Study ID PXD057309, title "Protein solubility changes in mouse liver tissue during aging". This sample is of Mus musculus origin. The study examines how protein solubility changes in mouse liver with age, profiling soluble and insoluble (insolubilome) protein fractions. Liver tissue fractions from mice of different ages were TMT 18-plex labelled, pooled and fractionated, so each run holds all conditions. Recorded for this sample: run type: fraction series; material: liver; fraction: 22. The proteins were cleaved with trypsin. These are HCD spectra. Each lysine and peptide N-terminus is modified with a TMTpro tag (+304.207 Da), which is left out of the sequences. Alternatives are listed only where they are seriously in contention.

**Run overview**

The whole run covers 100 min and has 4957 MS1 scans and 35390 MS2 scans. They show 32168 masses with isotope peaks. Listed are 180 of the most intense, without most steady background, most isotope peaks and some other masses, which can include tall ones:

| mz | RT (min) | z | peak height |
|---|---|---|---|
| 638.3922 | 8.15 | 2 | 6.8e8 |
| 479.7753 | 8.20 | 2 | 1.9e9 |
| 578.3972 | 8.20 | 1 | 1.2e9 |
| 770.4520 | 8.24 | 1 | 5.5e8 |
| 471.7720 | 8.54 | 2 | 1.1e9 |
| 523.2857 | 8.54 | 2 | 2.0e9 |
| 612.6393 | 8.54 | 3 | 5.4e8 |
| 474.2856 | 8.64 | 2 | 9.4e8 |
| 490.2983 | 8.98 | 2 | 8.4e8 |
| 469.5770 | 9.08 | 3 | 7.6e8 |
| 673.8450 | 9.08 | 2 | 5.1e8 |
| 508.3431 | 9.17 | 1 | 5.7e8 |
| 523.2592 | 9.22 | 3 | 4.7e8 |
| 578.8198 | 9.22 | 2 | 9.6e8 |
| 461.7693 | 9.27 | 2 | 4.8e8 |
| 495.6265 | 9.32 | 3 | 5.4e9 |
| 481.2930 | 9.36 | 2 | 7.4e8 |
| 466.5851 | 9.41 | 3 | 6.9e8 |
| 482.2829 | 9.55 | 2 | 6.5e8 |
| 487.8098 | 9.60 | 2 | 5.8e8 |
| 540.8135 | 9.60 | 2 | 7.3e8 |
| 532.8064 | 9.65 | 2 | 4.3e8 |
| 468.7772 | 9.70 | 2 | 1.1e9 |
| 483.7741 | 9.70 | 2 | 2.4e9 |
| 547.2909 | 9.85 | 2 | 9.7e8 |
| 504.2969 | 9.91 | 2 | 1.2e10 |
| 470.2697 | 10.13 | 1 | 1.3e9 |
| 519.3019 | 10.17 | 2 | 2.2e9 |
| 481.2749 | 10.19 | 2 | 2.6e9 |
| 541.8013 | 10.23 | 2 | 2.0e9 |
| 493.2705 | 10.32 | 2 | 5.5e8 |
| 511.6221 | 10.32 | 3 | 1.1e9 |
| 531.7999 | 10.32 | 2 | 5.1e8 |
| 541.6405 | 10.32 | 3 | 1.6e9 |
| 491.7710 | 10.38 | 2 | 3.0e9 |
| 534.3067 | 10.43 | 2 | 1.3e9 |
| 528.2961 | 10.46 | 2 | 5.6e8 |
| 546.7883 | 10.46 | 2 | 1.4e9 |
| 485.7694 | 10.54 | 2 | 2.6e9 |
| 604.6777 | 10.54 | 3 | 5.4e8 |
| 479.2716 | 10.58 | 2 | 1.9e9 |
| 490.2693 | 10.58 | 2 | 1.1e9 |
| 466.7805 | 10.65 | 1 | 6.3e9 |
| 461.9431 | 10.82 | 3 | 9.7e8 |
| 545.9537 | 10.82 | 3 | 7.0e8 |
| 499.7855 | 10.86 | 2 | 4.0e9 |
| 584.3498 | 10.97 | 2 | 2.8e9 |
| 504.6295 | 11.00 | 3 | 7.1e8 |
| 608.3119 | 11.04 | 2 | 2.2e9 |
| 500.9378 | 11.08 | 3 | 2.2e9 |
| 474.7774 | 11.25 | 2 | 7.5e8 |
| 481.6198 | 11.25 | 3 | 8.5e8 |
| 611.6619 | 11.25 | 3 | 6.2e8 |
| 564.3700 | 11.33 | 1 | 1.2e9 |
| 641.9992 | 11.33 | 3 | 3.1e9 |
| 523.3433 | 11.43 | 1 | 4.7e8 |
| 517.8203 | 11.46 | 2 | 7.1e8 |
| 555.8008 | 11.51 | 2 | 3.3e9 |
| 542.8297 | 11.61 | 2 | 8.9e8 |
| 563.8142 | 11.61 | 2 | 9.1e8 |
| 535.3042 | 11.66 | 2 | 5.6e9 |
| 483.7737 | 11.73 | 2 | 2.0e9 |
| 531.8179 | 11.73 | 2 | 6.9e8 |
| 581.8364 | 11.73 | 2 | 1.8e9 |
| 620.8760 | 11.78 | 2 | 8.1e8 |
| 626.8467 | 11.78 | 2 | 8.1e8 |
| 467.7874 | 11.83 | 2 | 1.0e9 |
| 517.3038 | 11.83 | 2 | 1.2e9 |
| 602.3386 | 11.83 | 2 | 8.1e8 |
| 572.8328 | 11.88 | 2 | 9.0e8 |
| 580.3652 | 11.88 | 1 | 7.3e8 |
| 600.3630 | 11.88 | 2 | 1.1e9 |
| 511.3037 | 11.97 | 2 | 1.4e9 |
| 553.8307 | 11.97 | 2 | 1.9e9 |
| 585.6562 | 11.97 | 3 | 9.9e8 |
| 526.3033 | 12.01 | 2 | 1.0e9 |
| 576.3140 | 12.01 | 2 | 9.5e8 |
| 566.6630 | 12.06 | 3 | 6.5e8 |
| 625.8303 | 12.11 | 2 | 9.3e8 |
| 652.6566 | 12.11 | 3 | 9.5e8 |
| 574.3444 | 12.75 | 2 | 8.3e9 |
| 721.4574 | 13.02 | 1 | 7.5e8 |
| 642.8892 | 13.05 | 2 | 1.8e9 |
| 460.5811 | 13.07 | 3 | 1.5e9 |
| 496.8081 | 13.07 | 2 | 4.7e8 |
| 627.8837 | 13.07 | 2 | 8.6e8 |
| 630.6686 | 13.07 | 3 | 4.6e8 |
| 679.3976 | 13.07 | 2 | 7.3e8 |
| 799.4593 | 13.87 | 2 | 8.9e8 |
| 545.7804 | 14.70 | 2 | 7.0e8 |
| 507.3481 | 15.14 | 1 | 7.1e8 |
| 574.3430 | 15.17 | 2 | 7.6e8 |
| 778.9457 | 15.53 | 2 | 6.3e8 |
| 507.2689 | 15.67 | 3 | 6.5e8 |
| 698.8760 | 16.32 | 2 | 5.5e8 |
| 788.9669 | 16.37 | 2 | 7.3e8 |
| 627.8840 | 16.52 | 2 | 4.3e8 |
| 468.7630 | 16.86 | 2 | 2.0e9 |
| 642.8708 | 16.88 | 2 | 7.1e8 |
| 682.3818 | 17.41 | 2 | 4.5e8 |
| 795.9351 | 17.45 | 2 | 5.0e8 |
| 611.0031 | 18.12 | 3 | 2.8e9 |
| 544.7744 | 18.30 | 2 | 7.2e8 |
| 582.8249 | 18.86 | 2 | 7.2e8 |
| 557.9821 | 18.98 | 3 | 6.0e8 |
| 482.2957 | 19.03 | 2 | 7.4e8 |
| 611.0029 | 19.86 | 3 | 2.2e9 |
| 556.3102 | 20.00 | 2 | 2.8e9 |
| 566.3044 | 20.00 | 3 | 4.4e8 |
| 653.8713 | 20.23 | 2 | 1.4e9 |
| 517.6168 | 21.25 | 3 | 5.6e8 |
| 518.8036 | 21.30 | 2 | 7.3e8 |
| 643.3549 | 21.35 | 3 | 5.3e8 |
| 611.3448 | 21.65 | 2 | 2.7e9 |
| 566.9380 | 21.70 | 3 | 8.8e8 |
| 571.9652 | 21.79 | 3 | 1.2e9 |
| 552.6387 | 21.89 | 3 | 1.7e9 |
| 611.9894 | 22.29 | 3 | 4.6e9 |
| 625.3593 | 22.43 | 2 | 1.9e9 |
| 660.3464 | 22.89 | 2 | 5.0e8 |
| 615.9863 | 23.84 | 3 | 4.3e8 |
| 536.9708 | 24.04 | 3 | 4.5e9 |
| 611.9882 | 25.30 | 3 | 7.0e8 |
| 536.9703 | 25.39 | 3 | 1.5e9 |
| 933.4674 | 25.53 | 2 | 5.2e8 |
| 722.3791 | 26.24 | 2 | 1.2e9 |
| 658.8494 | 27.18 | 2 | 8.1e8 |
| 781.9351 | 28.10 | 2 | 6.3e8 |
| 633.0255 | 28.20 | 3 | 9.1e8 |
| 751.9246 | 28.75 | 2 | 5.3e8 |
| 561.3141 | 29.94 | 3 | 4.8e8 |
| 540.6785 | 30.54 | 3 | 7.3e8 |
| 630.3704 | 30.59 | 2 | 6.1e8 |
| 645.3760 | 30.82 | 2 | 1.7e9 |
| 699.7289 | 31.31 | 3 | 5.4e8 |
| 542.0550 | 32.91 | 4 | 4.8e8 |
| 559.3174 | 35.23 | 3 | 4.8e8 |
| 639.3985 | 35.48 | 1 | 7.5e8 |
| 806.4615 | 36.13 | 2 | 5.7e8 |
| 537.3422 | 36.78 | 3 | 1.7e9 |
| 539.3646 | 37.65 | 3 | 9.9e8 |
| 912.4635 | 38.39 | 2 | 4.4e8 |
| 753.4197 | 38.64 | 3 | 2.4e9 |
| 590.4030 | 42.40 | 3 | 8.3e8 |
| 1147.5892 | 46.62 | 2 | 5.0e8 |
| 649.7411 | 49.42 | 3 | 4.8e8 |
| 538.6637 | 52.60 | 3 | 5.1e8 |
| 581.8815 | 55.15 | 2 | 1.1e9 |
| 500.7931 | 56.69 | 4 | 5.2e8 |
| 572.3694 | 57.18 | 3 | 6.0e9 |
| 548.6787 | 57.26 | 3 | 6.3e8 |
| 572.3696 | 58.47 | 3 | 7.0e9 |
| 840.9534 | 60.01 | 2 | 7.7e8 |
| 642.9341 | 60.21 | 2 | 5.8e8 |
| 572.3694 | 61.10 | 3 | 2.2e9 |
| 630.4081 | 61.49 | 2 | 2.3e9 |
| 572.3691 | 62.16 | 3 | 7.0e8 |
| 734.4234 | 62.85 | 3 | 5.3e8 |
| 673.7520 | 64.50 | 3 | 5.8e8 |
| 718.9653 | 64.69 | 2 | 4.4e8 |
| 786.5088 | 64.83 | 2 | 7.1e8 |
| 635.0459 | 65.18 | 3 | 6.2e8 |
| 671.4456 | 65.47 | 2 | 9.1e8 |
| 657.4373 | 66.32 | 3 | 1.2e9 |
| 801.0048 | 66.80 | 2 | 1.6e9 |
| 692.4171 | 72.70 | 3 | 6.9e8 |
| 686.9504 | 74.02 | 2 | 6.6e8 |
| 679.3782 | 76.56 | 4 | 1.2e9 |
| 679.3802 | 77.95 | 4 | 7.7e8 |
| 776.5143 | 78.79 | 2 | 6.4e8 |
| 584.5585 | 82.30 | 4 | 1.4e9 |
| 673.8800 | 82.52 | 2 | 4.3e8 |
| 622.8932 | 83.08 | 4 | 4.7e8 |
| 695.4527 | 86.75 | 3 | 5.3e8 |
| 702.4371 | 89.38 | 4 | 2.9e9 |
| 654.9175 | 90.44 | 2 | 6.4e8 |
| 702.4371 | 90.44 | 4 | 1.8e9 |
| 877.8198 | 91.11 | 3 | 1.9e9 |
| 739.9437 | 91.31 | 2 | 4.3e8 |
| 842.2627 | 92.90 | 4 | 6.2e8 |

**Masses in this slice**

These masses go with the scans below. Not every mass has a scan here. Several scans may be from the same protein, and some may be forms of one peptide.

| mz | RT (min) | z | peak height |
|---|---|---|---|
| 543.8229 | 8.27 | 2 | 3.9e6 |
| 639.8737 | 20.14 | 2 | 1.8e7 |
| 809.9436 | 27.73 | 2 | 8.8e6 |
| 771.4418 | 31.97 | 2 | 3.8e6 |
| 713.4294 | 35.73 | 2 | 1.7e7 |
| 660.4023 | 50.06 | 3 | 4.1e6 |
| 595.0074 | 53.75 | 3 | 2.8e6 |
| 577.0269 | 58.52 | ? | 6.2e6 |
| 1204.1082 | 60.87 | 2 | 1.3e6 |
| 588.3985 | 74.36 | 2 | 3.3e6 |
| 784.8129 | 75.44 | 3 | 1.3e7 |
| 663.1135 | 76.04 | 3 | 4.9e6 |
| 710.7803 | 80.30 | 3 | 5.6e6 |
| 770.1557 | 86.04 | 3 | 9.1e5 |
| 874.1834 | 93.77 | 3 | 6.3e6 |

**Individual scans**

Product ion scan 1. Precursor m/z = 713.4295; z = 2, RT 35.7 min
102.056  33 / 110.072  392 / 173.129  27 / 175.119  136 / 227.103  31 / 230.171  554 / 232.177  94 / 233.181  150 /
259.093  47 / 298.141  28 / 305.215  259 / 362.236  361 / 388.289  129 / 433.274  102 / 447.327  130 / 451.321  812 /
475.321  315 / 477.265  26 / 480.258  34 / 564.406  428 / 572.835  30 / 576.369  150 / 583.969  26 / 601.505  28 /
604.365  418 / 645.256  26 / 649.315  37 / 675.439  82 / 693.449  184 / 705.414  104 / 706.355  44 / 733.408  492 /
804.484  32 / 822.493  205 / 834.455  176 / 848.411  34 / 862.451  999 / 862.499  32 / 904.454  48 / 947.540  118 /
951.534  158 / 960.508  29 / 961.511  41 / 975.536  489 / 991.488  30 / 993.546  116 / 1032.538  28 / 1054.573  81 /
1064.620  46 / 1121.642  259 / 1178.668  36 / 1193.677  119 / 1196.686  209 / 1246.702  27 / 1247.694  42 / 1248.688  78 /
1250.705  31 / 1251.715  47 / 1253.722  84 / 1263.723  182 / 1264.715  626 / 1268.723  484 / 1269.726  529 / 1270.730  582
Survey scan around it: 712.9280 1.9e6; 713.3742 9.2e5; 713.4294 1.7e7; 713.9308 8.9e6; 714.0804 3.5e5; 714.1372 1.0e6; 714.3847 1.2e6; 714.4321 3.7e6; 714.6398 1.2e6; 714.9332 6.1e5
Best match: GLEEELK - probable, 90%; alternatively GIEEELK - unlikely, 10%
Source protein: Complement C4-B (C4b, P01029) (or a close relative)
Matched peaks, taking the likeliest candidate: 102.056 immonium E, 259.093 EE internal, 305.215 tag ion, 362.236 b1, 447.327 a2, 451.321 y1, 475.321 b2, 564.406 y2, 576.369 a3, 604.365 b3, 675.439 y3-18, 693.449 y3, 705.414 a4, 733.408 b4, 804.484 y4-18, 822.493 y4, 834.455 a5, 862.451 b5, 947.540 a6, 951.534 y5, 975.536 b6, 1064.620 y6

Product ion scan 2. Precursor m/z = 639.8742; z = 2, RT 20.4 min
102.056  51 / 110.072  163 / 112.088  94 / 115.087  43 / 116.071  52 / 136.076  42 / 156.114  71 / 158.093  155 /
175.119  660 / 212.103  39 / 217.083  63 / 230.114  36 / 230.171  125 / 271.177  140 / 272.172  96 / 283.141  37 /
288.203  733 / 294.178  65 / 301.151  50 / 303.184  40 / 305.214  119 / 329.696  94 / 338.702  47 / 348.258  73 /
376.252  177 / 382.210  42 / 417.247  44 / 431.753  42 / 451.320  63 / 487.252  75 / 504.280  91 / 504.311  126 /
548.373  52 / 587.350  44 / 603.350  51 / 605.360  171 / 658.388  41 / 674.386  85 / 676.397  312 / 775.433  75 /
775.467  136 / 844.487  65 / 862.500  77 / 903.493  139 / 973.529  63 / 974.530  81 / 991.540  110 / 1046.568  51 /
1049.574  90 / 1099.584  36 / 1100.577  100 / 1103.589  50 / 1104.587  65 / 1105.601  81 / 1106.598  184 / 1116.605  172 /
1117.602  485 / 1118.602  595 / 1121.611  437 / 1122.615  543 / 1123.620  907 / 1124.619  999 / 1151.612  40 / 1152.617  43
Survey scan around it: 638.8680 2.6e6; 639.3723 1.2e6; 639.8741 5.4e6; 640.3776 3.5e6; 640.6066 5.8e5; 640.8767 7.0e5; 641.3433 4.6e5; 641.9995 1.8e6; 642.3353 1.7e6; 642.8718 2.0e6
Best match: AQTAVSELR - confident, 99%
Source protein: Hsp90 co-chaperone Cdc37-like 1 (Cdc37l1, Q9CZP7)
Matched peaks: 102.056 immonium E, 112.088 immonium R-17, 158.093 y1-17, 175.119 y1, 271.177 y2-17, 283.141 QTA-18 internal, 288.203 y2, 301.151 QTA internal, 305.214 tag ion, 348.258 a1, 376.252 b1, 417.247 y3, 487.252 y4-17, 504.280 y4, 504.311 b2, 587.350 b3-18, 603.350 y5, 605.360 b3, 658.388 b4-18, 674.386 y6, 676.397 b4, 775.433 y7, 775.467 b5, 844.487 b6-18, 862.500 b6, 903.493 y8, 973.529 b7-18, 991.540 b7

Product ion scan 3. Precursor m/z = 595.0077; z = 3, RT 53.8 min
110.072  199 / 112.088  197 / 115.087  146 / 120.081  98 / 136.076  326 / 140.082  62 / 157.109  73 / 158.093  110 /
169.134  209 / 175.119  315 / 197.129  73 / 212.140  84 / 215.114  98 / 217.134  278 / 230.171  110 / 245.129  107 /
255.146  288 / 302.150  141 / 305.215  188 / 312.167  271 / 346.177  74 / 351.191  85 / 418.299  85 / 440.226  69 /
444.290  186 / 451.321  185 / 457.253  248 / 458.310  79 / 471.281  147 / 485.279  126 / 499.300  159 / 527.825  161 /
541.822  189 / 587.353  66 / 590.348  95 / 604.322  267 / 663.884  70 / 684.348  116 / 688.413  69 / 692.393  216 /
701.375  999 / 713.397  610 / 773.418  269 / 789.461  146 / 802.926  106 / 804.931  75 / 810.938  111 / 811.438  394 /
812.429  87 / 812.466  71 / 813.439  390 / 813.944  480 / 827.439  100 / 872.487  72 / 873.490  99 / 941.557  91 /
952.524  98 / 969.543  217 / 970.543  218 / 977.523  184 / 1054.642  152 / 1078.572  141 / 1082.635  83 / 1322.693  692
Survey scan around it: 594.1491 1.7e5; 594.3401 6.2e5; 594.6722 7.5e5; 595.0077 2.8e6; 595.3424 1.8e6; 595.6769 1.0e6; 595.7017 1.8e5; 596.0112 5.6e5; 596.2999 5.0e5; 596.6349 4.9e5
Best match: RPFTYLPFGAGPR - confident, 99%
Source protein: Thromboxane-A synthase (Tbxas1, P36423)
Matched peaks: 112.088 immonium R-17, 120.081 immonium F, 136.076 immonium Y, 157.109 y1-18, 158.093 y1-17, 175.119 y1, 217.134 PF-28 internal, 245.129 PF internal, 255.146 y2-17, 302.150 PFG internal, 305.215 tag ion, 312.167 y3-17, 346.177 PFT internal, 351.191 y7^2, 440.226 y5-17, 457.253 y5, 485.279 b5^2, 541.822 b6^2, 590.348 b7^2, 604.322 y6, 663.884 b8^2, 684.348 y7-17, 688.413 b3-17, 692.393 b9^2, 701.375 y7, 789.461 b4-17, 941.557 a5, 952.524 b5-17, 969.543 b5, 970.543 b5 M+1, 977.523 y9, 1054.642 a6, 1078.572 y10, 1082.635 b6, 1322.693 y12

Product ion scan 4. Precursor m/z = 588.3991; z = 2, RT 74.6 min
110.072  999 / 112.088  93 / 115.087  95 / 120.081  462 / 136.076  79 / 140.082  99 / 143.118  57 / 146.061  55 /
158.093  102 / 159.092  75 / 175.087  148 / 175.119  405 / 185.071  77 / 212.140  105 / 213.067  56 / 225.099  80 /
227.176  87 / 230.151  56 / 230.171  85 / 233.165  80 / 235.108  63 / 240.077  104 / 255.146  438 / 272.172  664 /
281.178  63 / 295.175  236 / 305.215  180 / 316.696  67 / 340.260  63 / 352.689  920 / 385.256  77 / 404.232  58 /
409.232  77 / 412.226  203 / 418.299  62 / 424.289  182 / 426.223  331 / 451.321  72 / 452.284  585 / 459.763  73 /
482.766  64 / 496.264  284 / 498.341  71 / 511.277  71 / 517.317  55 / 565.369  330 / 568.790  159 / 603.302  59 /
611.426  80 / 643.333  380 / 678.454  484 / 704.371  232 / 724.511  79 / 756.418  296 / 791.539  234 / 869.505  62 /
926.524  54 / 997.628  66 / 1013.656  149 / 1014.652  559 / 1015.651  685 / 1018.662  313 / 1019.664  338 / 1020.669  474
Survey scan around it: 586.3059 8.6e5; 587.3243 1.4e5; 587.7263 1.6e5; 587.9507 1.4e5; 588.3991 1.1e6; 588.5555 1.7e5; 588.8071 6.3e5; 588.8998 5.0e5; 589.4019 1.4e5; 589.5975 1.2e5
Best match: FIIIIPR - confident, 99%
Source protein: Nonsense-mediated mRNA decay factor SMG5 (Smg5, Q6ZPY2)
Matched peaks: 112.088 immonium R-17, 120.081 immonium F, 158.093 y1-17, 175.119 y1, 255.146 y2-17, 272.172 y2, 305.215 tag ion, 340.260 III internal, 385.256 y3, 424.289 a1, 452.284 b1, 498.341 y4, 565.369 b2, 611.426 y5, 678.454 b3, 724.511 y6, 791.539 b4

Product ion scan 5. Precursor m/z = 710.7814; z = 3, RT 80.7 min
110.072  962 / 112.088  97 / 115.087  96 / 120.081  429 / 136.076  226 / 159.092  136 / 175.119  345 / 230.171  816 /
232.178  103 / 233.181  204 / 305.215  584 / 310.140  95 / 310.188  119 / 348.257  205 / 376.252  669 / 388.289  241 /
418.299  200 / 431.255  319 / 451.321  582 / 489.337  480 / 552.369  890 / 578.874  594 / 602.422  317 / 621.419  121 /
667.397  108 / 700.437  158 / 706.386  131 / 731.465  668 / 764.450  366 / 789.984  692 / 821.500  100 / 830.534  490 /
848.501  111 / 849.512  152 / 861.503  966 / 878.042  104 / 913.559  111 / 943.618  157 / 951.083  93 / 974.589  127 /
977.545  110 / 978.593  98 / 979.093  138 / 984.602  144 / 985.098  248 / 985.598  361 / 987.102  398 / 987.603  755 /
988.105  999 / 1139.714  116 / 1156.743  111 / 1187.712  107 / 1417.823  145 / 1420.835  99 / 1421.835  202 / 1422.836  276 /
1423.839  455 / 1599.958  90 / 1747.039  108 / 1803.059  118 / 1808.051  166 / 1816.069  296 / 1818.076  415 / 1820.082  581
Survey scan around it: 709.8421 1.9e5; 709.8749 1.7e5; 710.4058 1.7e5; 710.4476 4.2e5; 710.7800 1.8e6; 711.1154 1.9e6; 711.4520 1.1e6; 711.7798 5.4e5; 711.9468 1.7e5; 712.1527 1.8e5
Best match: ALLEVLGRLPPDTK - confident, 99%
Source protein: Hydroxyacylglutathione hydrolase, mitochondrial (Hagh, Q99KB8)
Matched peaks: 112.088 immonium R-17, 305.215 tag ion, 310.140 PPD internal, 348.257 a1, 376.252 b1, 431.255 y5^2, 451.321 y1, 489.337 b2, 552.369 y2, 578.874 b8^2, 602.422 b3, 667.397 y3, 700.437 y10^2, 731.465 b4, 764.450 y4, 789.984 b12^2, 821.500 y12^2, 830.534 b5, 861.503 y5, 878.042 y13^2, 943.618 b6, 974.589 y6, 1139.714 b8-17, 1156.743 b8, 1187.712 y8

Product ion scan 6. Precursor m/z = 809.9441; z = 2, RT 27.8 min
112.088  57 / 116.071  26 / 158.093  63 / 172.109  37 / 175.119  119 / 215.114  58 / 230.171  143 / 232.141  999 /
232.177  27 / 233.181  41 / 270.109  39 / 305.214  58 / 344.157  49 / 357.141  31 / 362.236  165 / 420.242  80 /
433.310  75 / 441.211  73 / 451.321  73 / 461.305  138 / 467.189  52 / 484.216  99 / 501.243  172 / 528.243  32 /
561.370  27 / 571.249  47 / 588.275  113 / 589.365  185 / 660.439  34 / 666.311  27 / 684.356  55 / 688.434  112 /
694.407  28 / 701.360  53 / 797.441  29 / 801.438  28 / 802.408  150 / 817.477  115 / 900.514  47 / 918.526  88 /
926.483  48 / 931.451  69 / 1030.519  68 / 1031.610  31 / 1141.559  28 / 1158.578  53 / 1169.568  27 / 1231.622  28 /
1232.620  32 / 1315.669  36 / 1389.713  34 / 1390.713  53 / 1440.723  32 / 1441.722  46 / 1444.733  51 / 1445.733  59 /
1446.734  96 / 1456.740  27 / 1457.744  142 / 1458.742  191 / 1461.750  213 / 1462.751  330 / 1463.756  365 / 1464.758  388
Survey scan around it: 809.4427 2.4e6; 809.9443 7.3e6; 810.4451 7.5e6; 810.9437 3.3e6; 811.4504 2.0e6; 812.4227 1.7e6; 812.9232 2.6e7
Best match: GVQVETISPGDGR - confident, 99%
Source protein: Peptidyl-prolyl cis-trans isomerase FKBP1A (Fkbp1a, P26883)
Matched peaks: 112.088 immonium R-17, 158.093 y1-17, 175.119 y1, 215.114 y2-17, 232.141 y2, 270.109 PGD internal, 305.214 tag ion, 357.141 SPGD internal, 362.236 b1, 433.310 a2, 461.305 b2, 484.216 y5-17, 501.243 y5, 561.370 a3, 571.249 y6-17, 588.275 y6, 589.365 b3, 660.439 a4, 688.434 b4, 701.360 y7, 802.408 y8, 817.477 b5, 900.514 b6-18, 918.526 b6, 931.451 y9, 1030.519 y10, 1031.610 b7, 1141.559 y11-17, 1158.578 y11
Apparently also in the isolation window: DTYLENEK, charge 2, m/z 810.45; its peaks: 451.321 y1, 684.356 b3, 694.407 y3, 797.441 b4, 926.483 b5, 1169.568 b7

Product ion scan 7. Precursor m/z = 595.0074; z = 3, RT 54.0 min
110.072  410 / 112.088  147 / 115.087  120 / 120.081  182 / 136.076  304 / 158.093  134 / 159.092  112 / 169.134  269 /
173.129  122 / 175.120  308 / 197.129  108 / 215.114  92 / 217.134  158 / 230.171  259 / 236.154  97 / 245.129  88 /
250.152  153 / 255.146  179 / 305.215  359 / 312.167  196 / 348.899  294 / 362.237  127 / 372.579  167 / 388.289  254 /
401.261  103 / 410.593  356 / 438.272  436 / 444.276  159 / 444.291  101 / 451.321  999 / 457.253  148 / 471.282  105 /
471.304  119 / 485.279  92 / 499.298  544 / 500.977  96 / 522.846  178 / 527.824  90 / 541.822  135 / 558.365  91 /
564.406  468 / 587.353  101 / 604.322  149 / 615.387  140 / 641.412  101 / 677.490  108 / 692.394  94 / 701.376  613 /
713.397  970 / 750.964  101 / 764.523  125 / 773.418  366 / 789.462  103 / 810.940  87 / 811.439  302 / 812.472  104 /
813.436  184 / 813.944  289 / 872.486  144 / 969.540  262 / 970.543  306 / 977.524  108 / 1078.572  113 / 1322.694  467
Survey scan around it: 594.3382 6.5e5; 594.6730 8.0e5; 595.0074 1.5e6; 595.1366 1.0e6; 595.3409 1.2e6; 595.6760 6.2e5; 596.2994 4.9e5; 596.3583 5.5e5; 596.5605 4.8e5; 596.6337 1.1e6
The same precursor as scan 3 and at about the same time. Shared peaks include scan 3's b9^2, y1, y5, y6, y7, y9, y10 and y12.
Best match: RPFTYLPFGAGPR - confident, 99%
Source protein: Thromboxane-A synthase (Tbxas1, P36423)
Matched peaks: 112.088 immonium R-17, 120.081 immonium F, 136.076 immonium Y, 158.093 y1-17, 175.120 y1, 255.146 y2-17, 305.215 tag ion, 312.167 y3-17, 457.253 y5, 485.279 b5^2, 541.822 b6^2, 558.365 b2, 604.322 y6, 692.394 b9^2, 701.376 y7, 789.462 b4-17, 977.524 y9, 1078.572 y10, 1322.694 y12

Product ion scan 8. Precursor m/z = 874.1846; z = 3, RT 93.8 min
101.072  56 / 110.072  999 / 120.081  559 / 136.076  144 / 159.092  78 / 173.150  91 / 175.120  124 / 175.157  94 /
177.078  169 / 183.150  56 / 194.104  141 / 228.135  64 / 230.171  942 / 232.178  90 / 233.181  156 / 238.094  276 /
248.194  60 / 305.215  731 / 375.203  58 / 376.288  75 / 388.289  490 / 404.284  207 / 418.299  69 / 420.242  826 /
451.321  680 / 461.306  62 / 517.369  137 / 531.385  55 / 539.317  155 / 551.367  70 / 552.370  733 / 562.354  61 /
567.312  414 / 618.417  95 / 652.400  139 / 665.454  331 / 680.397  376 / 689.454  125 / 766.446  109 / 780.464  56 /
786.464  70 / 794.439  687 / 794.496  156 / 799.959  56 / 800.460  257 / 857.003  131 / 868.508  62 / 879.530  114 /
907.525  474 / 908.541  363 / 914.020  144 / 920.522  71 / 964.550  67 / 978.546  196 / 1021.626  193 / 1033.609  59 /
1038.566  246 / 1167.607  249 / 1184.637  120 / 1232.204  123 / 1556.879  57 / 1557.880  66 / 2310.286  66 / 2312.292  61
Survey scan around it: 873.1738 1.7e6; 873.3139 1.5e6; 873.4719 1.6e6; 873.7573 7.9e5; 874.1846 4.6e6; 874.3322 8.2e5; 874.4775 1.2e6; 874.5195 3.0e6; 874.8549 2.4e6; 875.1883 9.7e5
Best match: DFLNLMEKLNEITK - confident, 99%
Source protein: Cytochrome P450 2C37 (Cyp2c37, P56654) (or a close relative)
Matched peaks: 120.081 immonium F, 228.135 LN internal, 305.215 tag ion, 375.203 FLN internal, 420.242 b1, 451.321 y1, 539.317 a2, 552.370 y2, 562.354 EK internal, 567.312 b2, 652.400 a3, 665.454 y3, 680.397 b3, 766.446 a4, 794.439 b4, 794.496 y4, 800.460 b8^2, 857.003 b9^2, 868.508 prec-17^3, 879.530 a5, 907.525 b5, 908.541 y5, 914.020 b10^2, 978.546 b11^2, 1021.626 y6, 1038.566 b6, 1167.607 b7

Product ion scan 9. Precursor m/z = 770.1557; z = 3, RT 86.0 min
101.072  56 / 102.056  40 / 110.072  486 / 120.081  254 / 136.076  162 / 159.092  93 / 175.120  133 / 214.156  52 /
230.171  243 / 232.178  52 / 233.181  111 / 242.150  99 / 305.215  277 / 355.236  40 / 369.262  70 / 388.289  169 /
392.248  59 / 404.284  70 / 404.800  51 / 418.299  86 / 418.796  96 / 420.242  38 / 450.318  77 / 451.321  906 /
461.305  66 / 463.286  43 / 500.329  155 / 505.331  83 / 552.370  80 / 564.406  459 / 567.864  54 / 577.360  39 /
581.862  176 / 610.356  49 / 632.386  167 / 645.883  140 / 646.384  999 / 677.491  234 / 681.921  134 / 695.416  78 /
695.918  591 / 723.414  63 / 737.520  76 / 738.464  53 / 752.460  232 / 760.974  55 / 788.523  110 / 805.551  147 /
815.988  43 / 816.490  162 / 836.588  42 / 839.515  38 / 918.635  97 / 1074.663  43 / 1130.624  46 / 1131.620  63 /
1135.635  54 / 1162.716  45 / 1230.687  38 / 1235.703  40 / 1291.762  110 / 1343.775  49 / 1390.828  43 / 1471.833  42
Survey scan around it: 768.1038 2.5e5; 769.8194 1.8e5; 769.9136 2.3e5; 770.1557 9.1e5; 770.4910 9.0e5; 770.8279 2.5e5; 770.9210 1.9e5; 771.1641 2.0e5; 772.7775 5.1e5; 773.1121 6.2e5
Best match: KVYYEVIQLIK - confident, 99%
Source protein: Nonsense-mediated mRNA decay factor SMG5 (Smg5, Q6ZPY2)
Matched peaks: 101.072 immonium Q, 102.056 immonium E, 136.076 immonium Y, 214.156 IQ-28 internal, 242.150 IQ internal, 305.215 tag ion, 355.236 IQL internal, 369.262 b1^2, 418.796 b2^2, 451.321 y1, 500.329 b3^2, 564.406 y2, 581.862 b4^2, 646.384 b5^2, 677.491 y3, 695.918 b6^2, 737.520 b1, 752.460 b7^2, 788.523 y4-17, 805.551 y4, 816.490 b8^2, 836.588 b2, 918.635 y5, 1162.716 b4, 1291.762 b5, 1390.828 b6

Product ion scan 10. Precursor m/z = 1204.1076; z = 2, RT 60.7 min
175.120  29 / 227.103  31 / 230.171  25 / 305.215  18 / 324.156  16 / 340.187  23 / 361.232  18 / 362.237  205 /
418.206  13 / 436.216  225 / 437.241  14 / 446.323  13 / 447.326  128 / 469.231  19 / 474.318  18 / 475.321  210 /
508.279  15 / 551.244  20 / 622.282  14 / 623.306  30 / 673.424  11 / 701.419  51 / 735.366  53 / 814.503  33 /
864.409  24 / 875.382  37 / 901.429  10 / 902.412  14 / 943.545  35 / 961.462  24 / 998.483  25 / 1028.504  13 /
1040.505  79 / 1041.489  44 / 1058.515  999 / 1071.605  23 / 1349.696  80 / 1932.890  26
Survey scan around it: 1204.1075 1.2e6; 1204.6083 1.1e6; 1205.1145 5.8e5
Best match: GIPELEQYDPPELADSSSR - confident, 99%
Source protein: N-terminal kinase-like protein (Scyl1, Q9EQC5)
Matched peaks: 175.120 y1, 227.103 PE internal, 305.215 tag ion, 324.156 PPE internal, 340.187 IPE internal, 362.237 b1, 418.206 y4-18, 436.216 y4, 437.241 PPEL internal, 447.326 a2, 469.231 PELE internal, 475.321 b2, 508.279 PPELA internal, 551.244 y5, 622.282 y6, 623.306 PPELAD internal, 673.424 a4, 701.419 b4, 735.366 y7, 814.503 b5, 864.409 y8, 943.545 b6, 961.462 y9, 1040.505 y10-18, 1041.489 y10-17, 1058.515 y10, 1071.605 b7, 1349.696 b9, 1932.890 y17

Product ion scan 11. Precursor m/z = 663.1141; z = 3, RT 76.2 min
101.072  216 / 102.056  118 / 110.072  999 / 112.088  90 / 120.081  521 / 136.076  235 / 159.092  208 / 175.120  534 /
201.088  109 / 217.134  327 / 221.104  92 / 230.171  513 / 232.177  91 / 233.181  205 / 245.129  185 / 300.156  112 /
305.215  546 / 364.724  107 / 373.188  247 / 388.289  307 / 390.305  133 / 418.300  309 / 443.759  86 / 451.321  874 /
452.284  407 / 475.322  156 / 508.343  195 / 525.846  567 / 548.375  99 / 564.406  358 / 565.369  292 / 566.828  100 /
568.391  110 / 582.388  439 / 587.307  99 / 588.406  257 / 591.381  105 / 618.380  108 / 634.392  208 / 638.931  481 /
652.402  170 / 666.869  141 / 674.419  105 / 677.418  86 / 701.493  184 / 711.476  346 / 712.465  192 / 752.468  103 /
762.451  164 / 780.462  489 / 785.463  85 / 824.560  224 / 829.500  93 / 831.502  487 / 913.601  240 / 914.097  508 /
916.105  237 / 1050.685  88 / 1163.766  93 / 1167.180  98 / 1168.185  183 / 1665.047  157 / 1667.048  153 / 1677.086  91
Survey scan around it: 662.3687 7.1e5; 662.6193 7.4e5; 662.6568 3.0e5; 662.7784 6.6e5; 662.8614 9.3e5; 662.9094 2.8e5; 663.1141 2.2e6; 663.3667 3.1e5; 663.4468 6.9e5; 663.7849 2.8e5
Best match: LKAEILFLK - confident, 99%
Source protein: Rab GTPase-binding effector protein 1 (Rabep1, O35551)
Matched peaks: 102.056 immonium E, 120.081 immonium F, 305.215 tag ion, 390.305 a1, 418.300 b1, 451.321 y1, 525.846 b4^2, 564.406 y2, 582.388 b5^2, 638.931 b6^2, 711.476 y3, 712.465 b7^2, 824.560 y4, 1050.685 b4, 1163.766 b5

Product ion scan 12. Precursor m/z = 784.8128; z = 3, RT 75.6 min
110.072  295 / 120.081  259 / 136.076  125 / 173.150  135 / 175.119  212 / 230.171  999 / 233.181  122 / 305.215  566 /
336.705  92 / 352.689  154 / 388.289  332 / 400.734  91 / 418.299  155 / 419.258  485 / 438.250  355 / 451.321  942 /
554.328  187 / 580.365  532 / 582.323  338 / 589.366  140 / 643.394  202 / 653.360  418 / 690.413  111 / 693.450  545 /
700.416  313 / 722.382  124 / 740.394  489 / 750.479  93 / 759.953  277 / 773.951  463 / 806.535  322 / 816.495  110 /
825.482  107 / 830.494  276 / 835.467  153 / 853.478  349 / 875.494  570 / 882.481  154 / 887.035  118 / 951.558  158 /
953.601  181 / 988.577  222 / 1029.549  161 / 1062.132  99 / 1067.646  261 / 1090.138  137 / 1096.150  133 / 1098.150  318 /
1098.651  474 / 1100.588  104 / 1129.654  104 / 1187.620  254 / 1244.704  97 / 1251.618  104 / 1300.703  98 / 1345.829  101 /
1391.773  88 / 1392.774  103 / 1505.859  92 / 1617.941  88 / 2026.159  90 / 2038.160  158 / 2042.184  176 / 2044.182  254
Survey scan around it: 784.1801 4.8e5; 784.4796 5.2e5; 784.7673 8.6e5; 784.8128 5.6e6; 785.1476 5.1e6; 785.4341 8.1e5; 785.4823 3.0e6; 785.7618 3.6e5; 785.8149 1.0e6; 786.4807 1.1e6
Best match: NYASIKNFLLEK - confident, 99%
Source protein: Cytochrome P450 2C37 (Cyp2c37, P56654)
Matched peaks: 120.081 immonium F, 136.076 immonium Y, 305.215 tag ion, 419.258 b1, 451.321 y1, 554.328 a2, 580.365 y2, 582.323 b2, 643.394 b6^2, 653.360 b3, 693.450 y3, 700.416 b7^2, 722.382 b4-18, 740.394 b4, 750.479 y7^2, 773.951 b8^2, 806.535 y4, 825.482 a5, 830.494 b9^2, 835.467 b5-18, 853.478 b5, 887.035 b10^2, 951.558 b11^2, 953.601 y5, 1067.646 y6

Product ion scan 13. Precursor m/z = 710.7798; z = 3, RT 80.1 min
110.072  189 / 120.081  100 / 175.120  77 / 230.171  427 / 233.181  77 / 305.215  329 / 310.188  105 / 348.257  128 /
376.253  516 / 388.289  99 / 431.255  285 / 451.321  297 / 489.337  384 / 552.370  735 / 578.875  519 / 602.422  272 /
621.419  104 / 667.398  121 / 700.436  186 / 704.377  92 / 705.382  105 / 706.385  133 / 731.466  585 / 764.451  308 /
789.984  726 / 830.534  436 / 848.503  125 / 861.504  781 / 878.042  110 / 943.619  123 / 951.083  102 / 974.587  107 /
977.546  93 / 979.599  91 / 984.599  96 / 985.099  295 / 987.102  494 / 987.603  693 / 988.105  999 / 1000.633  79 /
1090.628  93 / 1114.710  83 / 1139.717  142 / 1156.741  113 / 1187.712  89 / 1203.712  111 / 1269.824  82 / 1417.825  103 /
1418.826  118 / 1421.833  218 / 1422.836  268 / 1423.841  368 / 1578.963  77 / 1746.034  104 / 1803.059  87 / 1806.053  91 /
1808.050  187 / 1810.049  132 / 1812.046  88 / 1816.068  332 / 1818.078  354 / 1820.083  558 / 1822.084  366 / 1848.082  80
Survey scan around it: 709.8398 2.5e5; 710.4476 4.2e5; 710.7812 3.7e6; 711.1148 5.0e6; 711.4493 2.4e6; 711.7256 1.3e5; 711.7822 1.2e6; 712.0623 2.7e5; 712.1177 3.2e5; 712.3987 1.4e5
The same precursor as scan 5. The peaks in common include scan 5's y3, y4, y5, y5^2, y6, y8, y10^2 and y13^2.
Best match: ALLEVLGRLPPDTK - confident, 99%
Source protein: Hydroxyacylglutathione hydrolase, mitochondrial (Hagh, Q99KB8)
Matched peaks: 305.215 tag ion, 348.257 a1, 376.253 b1, 431.255 y5^2, 451.321 y1, 489.337 b2, 552.370 y2, 578.875 b8^2, 602.422 b3, 667.398 y3, 700.436 y10^2, 731.466 b4, 764.451 y4, 789.984 b12^2, 830.534 b5, 861.504 y5, 878.042 y13^2, 943.619 b6, 974.587 y6, 1000.633 b7, 1139.717 b8-17, 1156.741 b8, 1187.712 y8, 1269.824 b9, 1578.963 b12

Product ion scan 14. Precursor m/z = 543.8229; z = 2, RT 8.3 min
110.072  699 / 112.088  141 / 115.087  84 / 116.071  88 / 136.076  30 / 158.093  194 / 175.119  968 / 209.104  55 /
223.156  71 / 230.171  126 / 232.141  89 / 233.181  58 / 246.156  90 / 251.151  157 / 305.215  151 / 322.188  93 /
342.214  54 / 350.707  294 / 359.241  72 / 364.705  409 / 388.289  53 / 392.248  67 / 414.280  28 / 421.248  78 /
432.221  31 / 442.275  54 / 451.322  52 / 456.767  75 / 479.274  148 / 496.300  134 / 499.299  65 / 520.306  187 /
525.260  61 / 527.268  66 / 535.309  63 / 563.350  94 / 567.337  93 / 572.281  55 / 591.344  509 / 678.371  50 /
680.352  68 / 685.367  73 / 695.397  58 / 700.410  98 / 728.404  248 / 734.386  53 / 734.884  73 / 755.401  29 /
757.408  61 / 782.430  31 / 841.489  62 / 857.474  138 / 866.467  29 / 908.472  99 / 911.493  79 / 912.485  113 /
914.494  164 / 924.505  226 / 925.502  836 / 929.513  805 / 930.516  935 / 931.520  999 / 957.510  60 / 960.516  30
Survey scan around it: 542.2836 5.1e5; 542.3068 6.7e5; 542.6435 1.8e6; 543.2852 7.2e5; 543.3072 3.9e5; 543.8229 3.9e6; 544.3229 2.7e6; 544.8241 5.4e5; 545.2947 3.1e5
Best match: SQAHLAR - confident, 99%
Source protein: Complement C4-B (C4b, P01029)
Matched peaks: 110.072 immonium H, 112.088 immonium R-17, 158.093 y1-17, 175.119 y1, 246.156 y2, 305.215 tag ion, 322.188 AHL internal, 342.214 y3-17, 359.241 y3, 364.705 b4^2, 392.248 b1, 421.248 b5^2, 456.767 b6^2, 479.274 y4-17, 496.300 y4, 520.306 b2, 535.309 prec-17^2, 563.350 a3, 567.337 y5, 591.344 b3, 678.371 y6-17, 695.397 y6, 700.410 a4, 728.404 b4, 841.489 b5

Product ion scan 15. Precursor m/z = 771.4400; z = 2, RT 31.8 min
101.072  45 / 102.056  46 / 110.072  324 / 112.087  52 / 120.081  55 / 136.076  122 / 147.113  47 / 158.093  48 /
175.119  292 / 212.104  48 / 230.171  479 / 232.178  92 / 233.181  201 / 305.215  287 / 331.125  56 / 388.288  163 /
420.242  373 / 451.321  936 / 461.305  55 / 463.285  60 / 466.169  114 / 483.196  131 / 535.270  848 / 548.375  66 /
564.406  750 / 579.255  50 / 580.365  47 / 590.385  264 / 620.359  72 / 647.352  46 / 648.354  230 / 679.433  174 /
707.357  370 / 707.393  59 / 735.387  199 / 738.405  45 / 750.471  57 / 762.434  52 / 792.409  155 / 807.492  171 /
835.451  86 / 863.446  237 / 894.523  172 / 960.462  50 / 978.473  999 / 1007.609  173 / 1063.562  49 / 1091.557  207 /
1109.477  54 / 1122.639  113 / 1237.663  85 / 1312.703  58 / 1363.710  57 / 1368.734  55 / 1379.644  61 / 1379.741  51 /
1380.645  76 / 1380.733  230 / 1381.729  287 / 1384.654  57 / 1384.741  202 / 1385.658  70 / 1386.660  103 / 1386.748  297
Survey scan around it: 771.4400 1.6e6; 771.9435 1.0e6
Best match: DDLSGADIK - confident, 99%
Source protein: 26S proteasome regulatory subunit 4 (Psmc1, P62192)
Matched peaks: 305.215 tag ion, 331.125 SGAD internal, 420.242 b1, 451.321 y1, 535.270 b2, 564.406 y2, 620.359 a3, 648.354 b3, 679.433 y3, 707.393 a4, 735.387 b4, 750.471 y4, 762.434 prec-18^2, 792.409 b5, 807.492 y5, 835.451 a6, 863.446 b6, 894.523 y6, 960.462 b7-18, 978.473 b7, 1007.609 y7, 1063.562 a8, 1091.557 b8, 1122.639 y8

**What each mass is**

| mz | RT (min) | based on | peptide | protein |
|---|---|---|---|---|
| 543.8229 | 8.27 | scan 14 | SQAHLAR | C4b |
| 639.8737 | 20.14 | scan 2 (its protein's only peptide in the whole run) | AQTAVSELR | Cdc37l1 (rests on one peptide) |
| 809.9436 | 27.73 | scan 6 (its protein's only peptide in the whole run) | GVQVETISPGDGR | Fkbp1a (rests on one peptide) |
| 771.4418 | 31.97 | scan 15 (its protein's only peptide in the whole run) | DDLSGADIK | Psmc1 (rests on one peptide) |
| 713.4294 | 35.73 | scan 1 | GLEEELK | C4b (or a close relative) |
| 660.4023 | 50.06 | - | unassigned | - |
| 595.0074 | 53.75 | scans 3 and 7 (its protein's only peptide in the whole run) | RPFTYLPFGAGPR | Tbxas1 (rests on one peptide) |
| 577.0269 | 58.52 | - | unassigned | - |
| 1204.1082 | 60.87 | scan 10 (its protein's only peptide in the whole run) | GIPELEQYDPPELADSSSR | Scyl1 (rests on one peptide) |
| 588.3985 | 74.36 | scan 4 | FIIIIPR | Smg5 |
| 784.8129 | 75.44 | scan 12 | NYASIKNFLLEK | Cyp2c37 |
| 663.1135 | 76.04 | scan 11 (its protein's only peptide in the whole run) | LKAEILFLK | Rabep1 (rests on one peptide) |
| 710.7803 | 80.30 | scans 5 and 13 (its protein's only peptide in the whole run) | ALLEVLGRLPPDTK | Hagh (rests on one peptide) |
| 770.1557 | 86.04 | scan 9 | KVYYEVIQLIK | Smg5 |
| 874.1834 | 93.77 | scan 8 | DFLNLMEKLNEITK | Cyp2c37 (or a close relative) |

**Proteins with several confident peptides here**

- Scans 1 and 14: 2 peptides of Complement C4-B (C4b, P01029). These scans cover residues 747-753 and 1349-1355 of its 1738 residues. 1 of the peptides could also come from a close relative.
- Scans 4 and 9: 2 peptides of Nonsense-mediated mRNA decay factor SMG5 (Smg5, Q6ZPY2). These scans cover residues 85-95 and 881-887 of its 1017 residues.
- Scans 8 and 12: 2 peptides of Cytochrome P450 2C37 (Cyp2c37, P56654). These scans cover residues 193-206 and 236-247 of its 490 residues. 1 of the peptides could also come from a close relative.